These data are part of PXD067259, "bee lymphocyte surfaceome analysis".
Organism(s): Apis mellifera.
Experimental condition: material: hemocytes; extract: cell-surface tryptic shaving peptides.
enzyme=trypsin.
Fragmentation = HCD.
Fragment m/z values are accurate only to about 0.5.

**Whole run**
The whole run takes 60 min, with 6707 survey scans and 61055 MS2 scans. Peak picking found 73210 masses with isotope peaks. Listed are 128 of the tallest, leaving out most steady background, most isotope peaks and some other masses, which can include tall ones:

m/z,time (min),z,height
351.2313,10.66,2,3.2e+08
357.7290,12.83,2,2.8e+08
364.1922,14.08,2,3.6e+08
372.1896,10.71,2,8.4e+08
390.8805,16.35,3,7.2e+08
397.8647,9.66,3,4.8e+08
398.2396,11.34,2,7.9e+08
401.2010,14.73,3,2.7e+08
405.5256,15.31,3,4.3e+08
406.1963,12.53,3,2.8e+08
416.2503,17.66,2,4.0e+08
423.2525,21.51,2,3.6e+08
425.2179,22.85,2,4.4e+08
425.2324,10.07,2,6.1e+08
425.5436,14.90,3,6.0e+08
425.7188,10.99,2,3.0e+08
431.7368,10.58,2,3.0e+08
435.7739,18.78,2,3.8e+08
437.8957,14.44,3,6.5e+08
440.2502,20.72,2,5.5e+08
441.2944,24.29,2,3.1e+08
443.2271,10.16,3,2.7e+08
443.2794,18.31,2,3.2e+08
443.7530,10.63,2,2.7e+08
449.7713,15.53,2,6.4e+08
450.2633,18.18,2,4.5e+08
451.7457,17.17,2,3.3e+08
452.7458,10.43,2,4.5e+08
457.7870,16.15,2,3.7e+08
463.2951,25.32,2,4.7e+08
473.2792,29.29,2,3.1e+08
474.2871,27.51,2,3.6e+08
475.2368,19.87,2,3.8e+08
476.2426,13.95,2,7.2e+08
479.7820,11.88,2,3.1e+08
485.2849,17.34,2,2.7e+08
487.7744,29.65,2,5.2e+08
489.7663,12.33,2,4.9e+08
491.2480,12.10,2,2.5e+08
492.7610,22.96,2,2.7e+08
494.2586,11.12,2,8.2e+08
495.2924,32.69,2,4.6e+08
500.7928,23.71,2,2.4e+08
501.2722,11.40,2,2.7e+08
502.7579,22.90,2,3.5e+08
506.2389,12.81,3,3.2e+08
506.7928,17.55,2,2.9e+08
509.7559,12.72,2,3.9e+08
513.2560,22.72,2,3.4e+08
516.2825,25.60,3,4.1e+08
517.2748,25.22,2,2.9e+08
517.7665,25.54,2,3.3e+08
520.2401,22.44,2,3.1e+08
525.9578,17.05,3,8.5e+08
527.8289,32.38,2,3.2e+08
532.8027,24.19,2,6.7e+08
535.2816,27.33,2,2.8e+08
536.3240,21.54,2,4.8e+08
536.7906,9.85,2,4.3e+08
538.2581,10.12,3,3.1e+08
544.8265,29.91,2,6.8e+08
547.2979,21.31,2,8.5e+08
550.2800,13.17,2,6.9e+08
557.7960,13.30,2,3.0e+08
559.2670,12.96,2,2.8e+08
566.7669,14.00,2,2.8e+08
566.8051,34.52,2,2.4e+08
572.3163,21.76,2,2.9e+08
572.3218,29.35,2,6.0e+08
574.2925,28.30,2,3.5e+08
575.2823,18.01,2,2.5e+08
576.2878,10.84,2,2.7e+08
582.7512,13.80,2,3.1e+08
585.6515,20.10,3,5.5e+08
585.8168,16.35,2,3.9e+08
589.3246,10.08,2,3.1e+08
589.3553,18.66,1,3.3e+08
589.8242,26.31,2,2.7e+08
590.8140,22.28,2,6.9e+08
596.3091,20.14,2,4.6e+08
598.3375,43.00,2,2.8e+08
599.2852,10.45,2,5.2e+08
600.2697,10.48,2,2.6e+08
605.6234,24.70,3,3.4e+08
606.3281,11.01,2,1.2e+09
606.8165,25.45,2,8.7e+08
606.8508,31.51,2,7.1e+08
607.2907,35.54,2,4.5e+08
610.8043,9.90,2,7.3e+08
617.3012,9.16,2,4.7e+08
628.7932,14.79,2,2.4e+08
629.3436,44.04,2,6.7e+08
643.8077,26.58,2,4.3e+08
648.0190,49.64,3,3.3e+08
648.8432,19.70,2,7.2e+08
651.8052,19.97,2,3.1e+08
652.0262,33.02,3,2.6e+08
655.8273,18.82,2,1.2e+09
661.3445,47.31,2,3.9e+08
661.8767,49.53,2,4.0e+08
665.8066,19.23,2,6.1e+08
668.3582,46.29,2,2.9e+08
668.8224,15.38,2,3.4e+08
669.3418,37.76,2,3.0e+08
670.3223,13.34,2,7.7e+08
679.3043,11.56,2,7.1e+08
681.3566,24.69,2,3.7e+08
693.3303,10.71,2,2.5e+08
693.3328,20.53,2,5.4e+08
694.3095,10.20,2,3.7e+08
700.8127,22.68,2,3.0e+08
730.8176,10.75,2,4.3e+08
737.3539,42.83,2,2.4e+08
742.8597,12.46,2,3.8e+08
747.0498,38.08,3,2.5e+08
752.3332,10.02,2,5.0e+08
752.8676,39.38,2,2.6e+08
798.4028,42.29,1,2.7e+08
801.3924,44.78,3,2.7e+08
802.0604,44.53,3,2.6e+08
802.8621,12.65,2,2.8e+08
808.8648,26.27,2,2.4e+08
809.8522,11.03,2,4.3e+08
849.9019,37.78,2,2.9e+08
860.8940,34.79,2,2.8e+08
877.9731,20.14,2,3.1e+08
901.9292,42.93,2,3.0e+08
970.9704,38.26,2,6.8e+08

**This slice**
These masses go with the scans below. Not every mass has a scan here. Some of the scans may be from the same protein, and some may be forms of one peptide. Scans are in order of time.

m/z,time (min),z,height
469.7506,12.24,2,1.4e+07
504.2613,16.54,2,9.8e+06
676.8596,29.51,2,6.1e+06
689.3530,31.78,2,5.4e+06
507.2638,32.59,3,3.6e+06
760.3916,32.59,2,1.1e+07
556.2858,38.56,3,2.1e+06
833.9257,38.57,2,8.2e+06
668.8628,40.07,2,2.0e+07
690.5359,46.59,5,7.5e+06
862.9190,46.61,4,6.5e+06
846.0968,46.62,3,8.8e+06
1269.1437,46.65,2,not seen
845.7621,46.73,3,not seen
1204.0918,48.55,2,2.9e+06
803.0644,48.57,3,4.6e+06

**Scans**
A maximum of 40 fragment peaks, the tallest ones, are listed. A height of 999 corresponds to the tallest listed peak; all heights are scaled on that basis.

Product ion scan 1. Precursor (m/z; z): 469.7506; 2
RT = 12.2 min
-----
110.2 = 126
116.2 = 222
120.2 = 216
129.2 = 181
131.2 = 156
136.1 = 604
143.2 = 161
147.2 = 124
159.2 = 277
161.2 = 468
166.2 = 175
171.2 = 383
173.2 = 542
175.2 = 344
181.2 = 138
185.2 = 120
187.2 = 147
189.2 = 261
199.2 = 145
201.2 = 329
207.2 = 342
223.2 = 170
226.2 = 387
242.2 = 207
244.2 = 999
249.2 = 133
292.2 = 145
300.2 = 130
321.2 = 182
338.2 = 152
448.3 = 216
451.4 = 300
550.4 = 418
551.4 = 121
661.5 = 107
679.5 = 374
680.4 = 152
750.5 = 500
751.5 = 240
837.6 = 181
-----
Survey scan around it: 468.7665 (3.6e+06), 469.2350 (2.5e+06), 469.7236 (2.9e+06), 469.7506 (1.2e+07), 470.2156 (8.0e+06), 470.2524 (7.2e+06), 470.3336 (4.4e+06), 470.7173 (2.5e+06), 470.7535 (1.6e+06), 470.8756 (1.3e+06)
Possible peptides:
1. TSAEVLYR	99%
From: Translocon-associated protein subunit beta (551559, A0A7M7TFQ3)
Peak identities: 136.1 (Imm-Y), 161.2 (a2), 171.2 (b2-H2O), 175.2 (y1), 189.2 (b2), 242.2 (b3-H2O), 321.2 (y2-NH3), 338.2 (y2), 451.4 (y3), 550.4 (y4), 551.4 (y4 13C), 661.5 (y5-H2O), 679.5 (y5), 680.4 (y5 13C), 750.5 (y6), 751.5 (y6 13C), 837.6 (y7)

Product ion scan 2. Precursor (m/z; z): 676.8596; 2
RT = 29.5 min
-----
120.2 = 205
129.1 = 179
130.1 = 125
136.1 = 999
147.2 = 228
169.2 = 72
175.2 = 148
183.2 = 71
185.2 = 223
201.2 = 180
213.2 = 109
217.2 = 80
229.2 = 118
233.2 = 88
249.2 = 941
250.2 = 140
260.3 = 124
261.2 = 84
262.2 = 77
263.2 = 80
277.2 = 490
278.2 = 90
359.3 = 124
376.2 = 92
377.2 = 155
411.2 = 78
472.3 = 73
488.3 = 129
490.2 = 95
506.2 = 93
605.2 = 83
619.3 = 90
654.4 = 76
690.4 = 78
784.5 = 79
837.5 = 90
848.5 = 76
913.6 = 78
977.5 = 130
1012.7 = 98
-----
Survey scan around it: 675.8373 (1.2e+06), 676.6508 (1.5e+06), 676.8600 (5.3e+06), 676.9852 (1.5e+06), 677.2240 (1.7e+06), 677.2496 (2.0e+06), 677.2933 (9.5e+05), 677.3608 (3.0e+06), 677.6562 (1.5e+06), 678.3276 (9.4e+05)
Possible peptides:
1. YLVENM(ox)DIVIK	99%
From: Translocon-associated protein subunit beta (551559, A0A7M7TFQ3)
Peak identities: 129.1 (y1-H2O), 147.2 (y1), 249.2 (a2), 260.3 (y2), 277.2 (b2), 359.3 (y3), 376.2 (b3), 472.3 (y4), 488.3 (b4-NH3), 619.3 (b5), 848.5 (y7), 977.5 (y8)

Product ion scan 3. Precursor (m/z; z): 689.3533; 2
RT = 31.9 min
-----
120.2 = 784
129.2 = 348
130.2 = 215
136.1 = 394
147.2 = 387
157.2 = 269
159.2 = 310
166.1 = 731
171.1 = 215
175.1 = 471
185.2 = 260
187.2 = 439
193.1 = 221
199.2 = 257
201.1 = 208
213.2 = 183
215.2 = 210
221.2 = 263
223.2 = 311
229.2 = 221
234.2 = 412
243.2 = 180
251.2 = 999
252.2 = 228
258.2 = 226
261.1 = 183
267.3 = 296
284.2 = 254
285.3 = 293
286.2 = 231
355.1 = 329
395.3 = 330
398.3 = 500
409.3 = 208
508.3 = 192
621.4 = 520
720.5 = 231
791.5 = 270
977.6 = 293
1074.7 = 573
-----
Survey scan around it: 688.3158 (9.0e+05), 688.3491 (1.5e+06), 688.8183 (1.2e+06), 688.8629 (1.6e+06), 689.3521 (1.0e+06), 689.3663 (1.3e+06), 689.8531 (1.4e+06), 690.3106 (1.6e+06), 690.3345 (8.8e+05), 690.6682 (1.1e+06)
Possible peptides:
1. SSEPGEAVIVSFR	99%
From: Translocon-associated protein subunit beta (551559, A0A7M7TFQ3)
Peak identities: 120.2 (Imm-F), 147.2 (a2), 157.2 (b2-H2O or y1-H2O), 175.1 (b2 or y1), 409.3 (y3), 508.3 (y4), 621.4 (y5), 720.5 (y6), 791.5 (y7), 977.6 (y9), 1074.7 (y10)

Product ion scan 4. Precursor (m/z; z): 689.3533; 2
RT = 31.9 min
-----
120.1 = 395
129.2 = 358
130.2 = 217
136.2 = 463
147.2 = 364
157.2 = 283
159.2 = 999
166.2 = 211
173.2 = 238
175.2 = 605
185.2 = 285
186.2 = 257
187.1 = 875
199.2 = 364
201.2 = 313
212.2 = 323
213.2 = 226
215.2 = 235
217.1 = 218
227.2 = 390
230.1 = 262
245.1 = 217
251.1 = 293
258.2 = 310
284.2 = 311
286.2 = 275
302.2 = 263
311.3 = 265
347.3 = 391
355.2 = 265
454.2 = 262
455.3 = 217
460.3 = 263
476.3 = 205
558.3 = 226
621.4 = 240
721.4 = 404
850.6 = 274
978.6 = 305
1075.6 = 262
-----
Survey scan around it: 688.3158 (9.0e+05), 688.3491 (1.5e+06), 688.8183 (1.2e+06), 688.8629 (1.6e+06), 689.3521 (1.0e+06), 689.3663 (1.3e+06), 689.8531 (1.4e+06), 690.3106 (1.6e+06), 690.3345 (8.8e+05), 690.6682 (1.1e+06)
Possible peptides:
1. SSEPGEAVIVSFR	25%
2. LLEDGSM(ox)GAVIEK	10%
Different peptides fit this precursor.
From: Translocon-associated protein subunit beta (551559, A0A7M7TFQ3), if the peptide is right
Peak identities for the first candidate: 120.1 (Imm-F), 147.2 (a2), 157.2 (y1-H2O or b2-H2O), 175.2 (y1 or b2), 286.2 (b3-H2O), 621.4 (y5)

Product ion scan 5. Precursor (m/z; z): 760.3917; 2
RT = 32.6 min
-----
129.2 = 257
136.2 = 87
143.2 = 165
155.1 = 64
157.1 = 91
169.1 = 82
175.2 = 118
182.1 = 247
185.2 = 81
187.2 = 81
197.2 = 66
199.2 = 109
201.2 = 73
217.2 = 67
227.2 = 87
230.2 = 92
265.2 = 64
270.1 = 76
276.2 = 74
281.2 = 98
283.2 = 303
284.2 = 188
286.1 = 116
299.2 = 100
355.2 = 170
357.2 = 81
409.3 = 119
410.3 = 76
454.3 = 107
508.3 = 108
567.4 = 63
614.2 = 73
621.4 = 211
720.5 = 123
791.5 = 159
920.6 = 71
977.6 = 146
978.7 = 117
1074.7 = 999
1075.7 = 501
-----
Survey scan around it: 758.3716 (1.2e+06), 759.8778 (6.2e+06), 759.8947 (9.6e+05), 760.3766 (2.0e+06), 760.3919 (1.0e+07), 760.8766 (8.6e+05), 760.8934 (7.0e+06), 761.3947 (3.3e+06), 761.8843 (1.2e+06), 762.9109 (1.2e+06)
Relative to scan 3, the neutral mass is about 142.08 Da heavier. Recurring here: scan 3's y3, y4, y5, y6, y7, y9 and y10.
Possible peptides:
1. AASSEPGEAVIVSFR	99%
From: Translocon-associated protein subunit beta (551559, A0A7M7TFQ3)
Peak identities: 143.2 (b2), 157.1 (y1-H2O), 175.2 (y1), 230.2 (b3), 299.2 (b4-H2O), 409.3 (y3), 508.3 (y4), 621.4 (y5), 720.5 (y6), 791.5 (y7), 920.6 (y8), 977.6 (y9), 1074.7 (y10), 1075.7 (y10 13C)

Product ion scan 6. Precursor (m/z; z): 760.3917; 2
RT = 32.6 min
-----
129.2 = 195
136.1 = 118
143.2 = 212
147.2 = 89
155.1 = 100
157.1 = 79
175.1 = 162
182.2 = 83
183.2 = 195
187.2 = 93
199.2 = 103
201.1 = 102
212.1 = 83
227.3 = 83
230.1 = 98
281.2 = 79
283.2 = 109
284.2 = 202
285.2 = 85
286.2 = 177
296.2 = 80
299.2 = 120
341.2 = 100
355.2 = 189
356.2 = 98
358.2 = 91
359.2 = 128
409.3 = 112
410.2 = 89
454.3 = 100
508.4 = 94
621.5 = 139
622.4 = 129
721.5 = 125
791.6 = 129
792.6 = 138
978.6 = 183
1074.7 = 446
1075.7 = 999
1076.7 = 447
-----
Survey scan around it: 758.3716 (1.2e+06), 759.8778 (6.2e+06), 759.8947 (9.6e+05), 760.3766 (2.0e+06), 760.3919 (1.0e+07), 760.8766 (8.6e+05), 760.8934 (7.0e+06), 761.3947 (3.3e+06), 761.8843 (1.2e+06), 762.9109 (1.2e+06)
The same precursor as scan 5 and at about the same time. The peaks in common include that scan's b2, b3, y1, y3, y4, y5, y7 and y10.
Possible peptides:
1. AASSEPGEAVIVSFR	99%
From: Translocon-associated protein subunit beta (551559, A0A7M7TFQ3)
Peak identities: 143.2 (b2), 157.1 (y1-H2O), 175.1 (y1), 212.1 (b3-H2O), 230.1 (b3), 299.2 (b4-H2O), 409.3 (y3), 508.4 (y4), 621.5 (y5), 791.6 (y7), 1074.7 (y10)

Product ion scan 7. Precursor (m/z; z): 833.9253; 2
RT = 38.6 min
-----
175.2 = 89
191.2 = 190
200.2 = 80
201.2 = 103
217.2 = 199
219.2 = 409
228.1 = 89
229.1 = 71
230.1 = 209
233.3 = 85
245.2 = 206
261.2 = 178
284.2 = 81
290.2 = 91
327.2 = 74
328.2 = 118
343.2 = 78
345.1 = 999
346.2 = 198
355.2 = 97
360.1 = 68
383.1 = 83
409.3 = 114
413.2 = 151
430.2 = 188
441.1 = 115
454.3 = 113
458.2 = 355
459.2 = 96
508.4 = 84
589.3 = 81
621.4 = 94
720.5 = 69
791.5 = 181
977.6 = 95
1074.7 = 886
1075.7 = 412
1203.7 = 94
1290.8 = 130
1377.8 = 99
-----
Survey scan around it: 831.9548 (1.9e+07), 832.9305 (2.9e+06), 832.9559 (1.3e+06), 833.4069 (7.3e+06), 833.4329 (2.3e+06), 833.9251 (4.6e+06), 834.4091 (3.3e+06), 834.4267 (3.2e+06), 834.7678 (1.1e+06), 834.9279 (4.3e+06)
Against scan 5, the neutral mass is about 147.07 Da heavier. The peaks in common include that scan's y1, y3, y4, y5, y6, y7, y9 and y10. Shifted by that mass: that scan's b2 to 290.2 (b3 here).
Possible peptides:
1. FAASSEPGEAVIVSFR	99%
From: Translocon-associated protein subunit beta (551559, A0A7M7TFQ3)
Peak identities: 175.2 (y1), 191.2 (a2), 201.2 (b2-H2O), 219.2 (b2), 290.2 (b3), 360.1 (b4-NH3), 409.3 (y3), 508.4 (y4), 621.4 (y5), 720.5 (y6), 791.5 (y7), 977.6 (y9), 1074.7 (y10), 1075.7 (y10 13C), 1203.7 (y11), 1290.8 (y12), 1377.8 (y13)

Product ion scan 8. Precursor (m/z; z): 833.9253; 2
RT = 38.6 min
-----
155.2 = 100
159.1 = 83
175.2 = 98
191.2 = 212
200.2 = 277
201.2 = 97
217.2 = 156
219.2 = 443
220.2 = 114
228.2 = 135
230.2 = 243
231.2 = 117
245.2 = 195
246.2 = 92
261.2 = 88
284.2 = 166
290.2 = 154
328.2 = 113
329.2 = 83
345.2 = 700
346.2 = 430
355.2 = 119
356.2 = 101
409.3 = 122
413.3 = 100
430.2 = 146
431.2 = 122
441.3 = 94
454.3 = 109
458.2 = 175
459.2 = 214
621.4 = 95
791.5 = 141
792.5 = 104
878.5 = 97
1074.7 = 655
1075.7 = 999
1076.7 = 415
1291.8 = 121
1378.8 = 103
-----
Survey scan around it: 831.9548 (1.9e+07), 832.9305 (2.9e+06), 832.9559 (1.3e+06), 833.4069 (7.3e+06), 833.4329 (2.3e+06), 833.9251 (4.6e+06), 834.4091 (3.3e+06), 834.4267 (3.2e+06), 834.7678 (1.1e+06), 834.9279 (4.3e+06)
Same precursor as scan 7 and at about the same time. The peaks in common include that scan's b2, b3, y1, y3, y5, y7 and y10.
Possible peptides:
1. FAASSEPGEAVIVSFR	90%
From: Translocon-associated protein subunit beta (551559, A0A7M7TFQ3)
Peak identities: 175.2 (y1), 191.2 (a2), 219.2 (b2), 290.2 (b3), 409.3 (y3), 621.4 (y5), 791.5 (y7), 1074.7 (y10)

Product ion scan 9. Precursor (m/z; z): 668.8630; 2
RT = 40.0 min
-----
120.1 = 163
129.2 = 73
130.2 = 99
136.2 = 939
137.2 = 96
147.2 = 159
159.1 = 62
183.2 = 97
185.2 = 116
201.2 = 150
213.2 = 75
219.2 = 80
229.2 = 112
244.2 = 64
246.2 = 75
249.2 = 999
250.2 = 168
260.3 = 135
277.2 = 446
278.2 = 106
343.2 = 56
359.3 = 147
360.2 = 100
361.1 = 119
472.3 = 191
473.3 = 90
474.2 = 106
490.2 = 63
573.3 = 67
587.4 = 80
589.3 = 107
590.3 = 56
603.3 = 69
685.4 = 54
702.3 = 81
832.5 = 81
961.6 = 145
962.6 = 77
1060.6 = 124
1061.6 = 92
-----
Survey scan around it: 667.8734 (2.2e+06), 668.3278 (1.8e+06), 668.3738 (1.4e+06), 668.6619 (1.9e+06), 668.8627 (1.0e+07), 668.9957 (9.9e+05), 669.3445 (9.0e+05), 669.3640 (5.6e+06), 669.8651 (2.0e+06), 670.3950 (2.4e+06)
Against scan 2, this peptide measures about 15.99 Da lighter. The peaks in common include scan 2's b2, y1, y2, y3 and y4. Shifted by that mass: scan 2's y7 to 832.5, y8 to 961.6.
Possible peptides:
1. YLVENMDIVIK	99%
From: Translocon-associated protein subunit beta (551559, A0A7M7TFQ3)
Peak identities: 129.2 (y1-H2O), 130.2 (y1-NH3), 147.2 (y1), 249.2 (a2), 260.3 (y2), 277.2 (b2), 359.3 (y3), 472.3 (y4), 587.4 (y5 or y10(2+)), 832.5 (y7), 961.6 (y8), 962.6 (y8 13C), 1060.6 (y9), 1061.6 (y9 13C)

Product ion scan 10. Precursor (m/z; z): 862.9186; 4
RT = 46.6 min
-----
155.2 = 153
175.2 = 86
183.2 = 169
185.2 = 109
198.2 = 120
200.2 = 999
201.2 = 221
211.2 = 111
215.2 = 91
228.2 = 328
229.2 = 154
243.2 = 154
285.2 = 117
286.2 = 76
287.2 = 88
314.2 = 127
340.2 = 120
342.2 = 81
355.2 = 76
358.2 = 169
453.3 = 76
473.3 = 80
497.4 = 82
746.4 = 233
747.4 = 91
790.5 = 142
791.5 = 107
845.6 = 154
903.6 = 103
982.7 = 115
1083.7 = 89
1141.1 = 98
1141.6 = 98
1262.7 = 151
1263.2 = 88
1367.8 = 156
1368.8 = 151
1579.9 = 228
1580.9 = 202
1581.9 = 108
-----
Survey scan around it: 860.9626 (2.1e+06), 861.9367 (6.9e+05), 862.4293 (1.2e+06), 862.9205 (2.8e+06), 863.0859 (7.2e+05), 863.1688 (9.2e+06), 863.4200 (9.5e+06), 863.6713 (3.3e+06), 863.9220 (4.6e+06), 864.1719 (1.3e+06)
Possible peptides:
1. NIGSAAALEVEITDNSFHPDHFTHVSGELNAR	90%
From: Translocon-associated protein subunit beta (551559, A0A7M7TFQ3)
Peak identities: 175.2 (y1), 200.2 (a2), 211.2 (b2-NH3), 228.2 (b2), 285.2 (b3), 342.2 (y3-H2O), 355.2 (b4-NH3), 473.3 (y4), 497.4 (b6-NH3), 746.4 (y7), 747.4 (y7 13C), 790.5 (y14(2+)), 845.6 (y8), 982.7 (y9), 1083.7 (y10), 1141.1 (y20(2+)), 1367.8 (y12), 1368.8 (y12 13C), 1579.9 (y14), 1580.9 (y14 13C)

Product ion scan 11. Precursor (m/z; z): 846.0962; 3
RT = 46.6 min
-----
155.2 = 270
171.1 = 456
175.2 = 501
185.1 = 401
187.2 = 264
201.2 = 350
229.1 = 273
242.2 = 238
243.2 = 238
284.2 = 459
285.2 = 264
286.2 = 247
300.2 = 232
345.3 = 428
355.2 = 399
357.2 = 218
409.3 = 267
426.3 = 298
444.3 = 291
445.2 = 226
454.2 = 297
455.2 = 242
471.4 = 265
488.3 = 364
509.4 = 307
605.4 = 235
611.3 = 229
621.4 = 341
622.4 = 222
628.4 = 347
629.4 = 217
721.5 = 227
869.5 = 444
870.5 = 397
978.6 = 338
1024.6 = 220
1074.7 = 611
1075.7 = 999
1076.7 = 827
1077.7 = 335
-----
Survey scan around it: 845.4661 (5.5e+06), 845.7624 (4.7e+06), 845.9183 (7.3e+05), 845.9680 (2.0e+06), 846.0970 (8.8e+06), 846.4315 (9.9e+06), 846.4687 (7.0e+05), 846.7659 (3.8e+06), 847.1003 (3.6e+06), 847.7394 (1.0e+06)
Possible peptides:
1. KEDAPSLQFAASSEPGEAVIVSFR via the M+1 peak	90%
From: Translocon-associated protein subunit beta (551559, A0A7M7TFQ3)
Peak identities: 175.2 (y1), 187.2 (b3(2+)), 345.3 (a3), 355.2 (b3-H2O), 409.3 (y3), 426.3 (b4-H2O), 444.3 (b4), 611.3 (b6-NH3), 621.4 (y5), 628.4 (b6), 869.5 (b8), 1074.7 (y10)

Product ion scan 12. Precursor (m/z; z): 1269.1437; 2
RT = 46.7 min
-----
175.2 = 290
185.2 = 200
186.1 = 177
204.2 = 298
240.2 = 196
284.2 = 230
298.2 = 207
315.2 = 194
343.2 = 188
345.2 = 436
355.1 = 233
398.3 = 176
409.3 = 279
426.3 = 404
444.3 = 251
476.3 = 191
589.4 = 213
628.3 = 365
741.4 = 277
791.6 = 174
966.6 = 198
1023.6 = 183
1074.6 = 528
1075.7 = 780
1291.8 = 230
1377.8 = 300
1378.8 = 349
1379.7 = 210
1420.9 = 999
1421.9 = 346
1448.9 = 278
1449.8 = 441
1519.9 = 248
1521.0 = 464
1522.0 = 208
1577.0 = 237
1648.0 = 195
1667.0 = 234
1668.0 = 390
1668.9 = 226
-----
Possible peptides:
1. KEDAPSLQFAASSEPGEAVIVSFR via the M+2 peak	90%
From: Translocon-associated protein subunit beta (551559, A0A7M7TFQ3)
Peak identities: 175.2 (y1), 240.2 (b2-H2O), 345.2 (a3), 355.1 (b3-H2O), 409.3 (y3), 426.3 (b4-H2O), 444.3 (b4), 628.3 (b6), 741.4 (b7), 791.6 (y7), 1074.6 (y10), 1377.8 (y13), 1448.9 (y14), 1519.9 (y15), 1667.0 (y16)

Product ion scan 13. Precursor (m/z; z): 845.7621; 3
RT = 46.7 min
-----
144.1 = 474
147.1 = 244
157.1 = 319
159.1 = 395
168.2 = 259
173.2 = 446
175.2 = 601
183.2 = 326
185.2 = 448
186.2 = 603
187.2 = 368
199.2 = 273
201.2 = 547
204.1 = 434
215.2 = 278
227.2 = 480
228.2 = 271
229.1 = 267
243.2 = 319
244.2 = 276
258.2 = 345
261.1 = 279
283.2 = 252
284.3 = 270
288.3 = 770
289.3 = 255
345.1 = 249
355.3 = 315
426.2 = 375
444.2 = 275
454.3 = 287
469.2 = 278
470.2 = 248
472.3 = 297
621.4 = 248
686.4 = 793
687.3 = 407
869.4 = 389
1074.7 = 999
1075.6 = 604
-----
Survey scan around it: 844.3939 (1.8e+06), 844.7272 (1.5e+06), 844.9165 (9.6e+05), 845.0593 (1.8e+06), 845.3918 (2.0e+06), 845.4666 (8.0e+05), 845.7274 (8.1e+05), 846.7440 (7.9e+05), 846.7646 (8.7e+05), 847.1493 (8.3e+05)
Against scan 7, this peptide measures about 868.43 Da heavier. Recurring here: scan 7's y1, y5 and y10.
Possible peptides:
1. KEDAPSLQFAASSEPGEAVIVSFR	90%
From: Translocon-associated protein subunit beta (551559, A0A7M7TFQ3)
Peak identities: 157.1 (y1-H2O), 175.2 (y1), 258.2 (b2), 345.1 (a3), 355.3 (b3-H2O), 444.2 (b4), 621.4 (y5), 869.4 (b8), 1074.7 (y10), 1075.6 (y10 13C)

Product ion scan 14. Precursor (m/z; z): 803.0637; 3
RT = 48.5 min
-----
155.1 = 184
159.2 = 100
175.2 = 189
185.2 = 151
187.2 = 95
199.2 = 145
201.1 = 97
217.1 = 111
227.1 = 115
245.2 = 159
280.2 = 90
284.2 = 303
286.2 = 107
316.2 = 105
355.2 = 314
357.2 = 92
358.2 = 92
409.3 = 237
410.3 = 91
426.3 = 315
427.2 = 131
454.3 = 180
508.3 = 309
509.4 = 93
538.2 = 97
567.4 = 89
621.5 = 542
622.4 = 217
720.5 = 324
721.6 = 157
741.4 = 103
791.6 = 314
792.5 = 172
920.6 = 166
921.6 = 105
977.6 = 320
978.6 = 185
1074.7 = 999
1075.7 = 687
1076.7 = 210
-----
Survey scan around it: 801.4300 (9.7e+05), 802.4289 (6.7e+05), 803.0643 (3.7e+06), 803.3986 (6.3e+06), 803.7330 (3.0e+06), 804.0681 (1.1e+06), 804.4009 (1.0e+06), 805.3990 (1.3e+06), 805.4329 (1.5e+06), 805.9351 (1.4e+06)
Against scan 13, this peptide measures about 128.10 Da lighter. Recurring here: that scan's y1, y5 and y10. Moved by the same mass: that scan's b4 to 316.2 (b3 here), b8 to 741.4 (b7 here).
Possible peptides:
1. EDAPSLQFAASSEPGEAVIVSFR	99%
From: Translocon-associated protein subunit beta (551559, A0A7M7TFQ3)
Peak identities: 175.2 (y1), 217.1 (a2), 227.1 (b2-H2O), 245.2 (b2), 316.2 (b3), 409.3 (y3), 410.3 (y3 13C), 508.3 (y4), 509.4 (y4 13C), 621.5 (y5), 622.4 (y5 13C), 720.5 (y6), 721.6 (y6 13C), 741.4 (b7), 791.6 (y7), 792.5 (y7 13C), 920.6 (y8), 921.6 (y8 13C), 977.6 (y9), 978.6 (y9 13C), 1074.7 (y10), 1075.7 (y10 13C)

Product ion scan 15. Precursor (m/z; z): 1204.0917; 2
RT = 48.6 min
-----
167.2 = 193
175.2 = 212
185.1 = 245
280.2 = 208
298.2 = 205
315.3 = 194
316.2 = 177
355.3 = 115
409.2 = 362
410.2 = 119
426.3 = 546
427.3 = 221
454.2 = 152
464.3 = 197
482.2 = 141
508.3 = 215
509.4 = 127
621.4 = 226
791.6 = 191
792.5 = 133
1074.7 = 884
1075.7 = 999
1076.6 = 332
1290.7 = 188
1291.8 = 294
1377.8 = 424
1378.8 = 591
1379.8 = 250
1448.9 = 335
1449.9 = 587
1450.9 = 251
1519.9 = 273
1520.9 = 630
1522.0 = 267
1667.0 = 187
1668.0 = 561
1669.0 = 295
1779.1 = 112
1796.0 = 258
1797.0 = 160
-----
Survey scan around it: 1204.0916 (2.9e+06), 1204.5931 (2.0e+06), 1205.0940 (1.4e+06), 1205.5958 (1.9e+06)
The same neutral mass as scan 14, at another charge and at about the same time. Recurring here: that scan's b3, y1, y3, y4, y5, y7 and y10.
Possible peptides:
1. EDAPSLQFAASSEPGEAVIVSFR	99%
From: Translocon-associated protein subunit beta (551559, A0A7M7TFQ3)
Peak identities: 175.2 (y1), 298.2 (b3-H2O), 316.2 (b3), 409.2 (y3), 410.2 (y3 13C), 482.2 (b5-H2O), 508.3 (y4), 621.4 (y5), 791.6 (y7), 1074.7 (y10), 1290.7 (y12), 1377.8 (y13), 1448.9 (y14), 1519.9 (y15), 1667.0 (y16)

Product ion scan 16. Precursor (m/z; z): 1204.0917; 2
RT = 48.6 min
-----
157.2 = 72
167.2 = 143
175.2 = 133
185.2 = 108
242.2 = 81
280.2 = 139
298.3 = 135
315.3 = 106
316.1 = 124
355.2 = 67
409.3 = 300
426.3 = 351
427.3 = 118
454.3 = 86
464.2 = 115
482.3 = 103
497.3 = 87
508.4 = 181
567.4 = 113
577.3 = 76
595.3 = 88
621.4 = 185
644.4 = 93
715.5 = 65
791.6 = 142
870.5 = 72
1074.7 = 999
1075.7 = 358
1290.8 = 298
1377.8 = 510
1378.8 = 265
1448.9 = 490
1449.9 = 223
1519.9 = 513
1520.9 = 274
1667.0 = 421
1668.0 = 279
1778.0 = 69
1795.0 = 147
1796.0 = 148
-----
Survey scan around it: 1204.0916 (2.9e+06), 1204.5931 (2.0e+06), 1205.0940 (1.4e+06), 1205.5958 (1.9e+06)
Same precursor as scan 15 and at about the same time. The peaks in common include scan 15's y5, y7, y10, y12, y13, y14, y15 and y16.
Possible peptides:
1. EDAPSLQFAASSEPGEAVIVSFR	99%
From: Translocon-associated protein subunit beta (551559, A0A7M7TFQ3)
Peak identities: 157.2 (y1-H2O), 175.2 (y1), 298.3 (b3-H2O), 316.1 (b3), 409.3 (y3), 482.3 (b5-H2O), 508.4 (y4), 595.3 (b6-H2O), 621.4 (y5), 791.6 (y7), 870.5 (b8-H2O), 1074.7 (y10), 1075.7 (y10 13C), 1290.8 (y12), 1377.8 (y13), 1378.8 (y13 13C), 1448.9 (y14), 1449.9 (y14 13C), 1519.9 (y15), 1520.9 (y15 13C), 1667.0 (y16), 1668.0 (y16 13C), 1778.0 (y17-NH3), 1795.0 (y17), 1796.0 (y17 13C)

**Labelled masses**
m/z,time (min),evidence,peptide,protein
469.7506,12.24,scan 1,TSAEVLYR,Translocon-associated protein subunit beta (A0A7M7TFQ3)
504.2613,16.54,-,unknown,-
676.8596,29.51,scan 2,YLVENM(ox)DIVIK,Translocon-associated protein subunit beta (A0A7M7TFQ3)
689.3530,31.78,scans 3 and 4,SSEPGEAVIVSFR,Translocon-associated protein subunit beta (A0A7M7TFQ3)
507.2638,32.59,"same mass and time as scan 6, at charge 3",AASSEPGEAVIVSFR,Translocon-associated protein subunit beta (A0A7M7TFQ3)
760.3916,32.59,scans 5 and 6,AASSEPGEAVIVSFR,Translocon-associated protein subunit beta (A0A7M7TFQ3)
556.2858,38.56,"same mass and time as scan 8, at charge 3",FAASSEPGEAVIVSFR,Translocon-associated protein subunit beta (A0A7M7TFQ3)
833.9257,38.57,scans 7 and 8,FAASSEPGEAVIVSFR,Translocon-associated protein subunit beta (A0A7M7TFQ3)
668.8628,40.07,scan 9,YLVENMDIVIK,Translocon-associated protein subunit beta (A0A7M7TFQ3)
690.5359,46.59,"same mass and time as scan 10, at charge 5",NIGSAAALEVEITDNSFHPDHFTHVSGELNAR,Translocon-associated protein subunit beta (A0A7M7TFQ3)
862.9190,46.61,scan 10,NIGSAAALEVEITDNSFHPDHFTHVSGELNAR,Translocon-associated protein subunit beta (A0A7M7TFQ3)
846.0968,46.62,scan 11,KEDAPSLQFAASSEPGEAVIVSFR via the M+1 peak,Translocon-associated protein subunit beta (A0A7M7TFQ3)
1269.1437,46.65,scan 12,KEDAPSLQFAASSEPGEAVIVSFR via the M+2 peak,Translocon-associated protein subunit beta (A0A7M7TFQ3)
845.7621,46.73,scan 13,KEDAPSLQFAASSEPGEAVIVSFR,Translocon-associated protein subunit beta (A0A7M7TFQ3)
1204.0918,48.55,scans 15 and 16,EDAPSLQFAASSEPGEAVIVSFR,Translocon-associated protein subunit beta (A0A7M7TFQ3)
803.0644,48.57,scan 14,EDAPSLQFAASSEPGEAVIVSFR,Translocon-associated protein subunit beta (A0A7M7TFQ3)

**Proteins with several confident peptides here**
- Scans 1, 2, 3, 5, 6, 7, 8, 9, 10, 11, 12, 13, 14, 15 and 16: 8 peptides of Translocon-associated protein subunit beta (551559, A0A7M7TFQ3). These scans cover residues 38-48, 53-84, 111-118 and 120-143 of its 191 residues. Scan 4 may belong here too.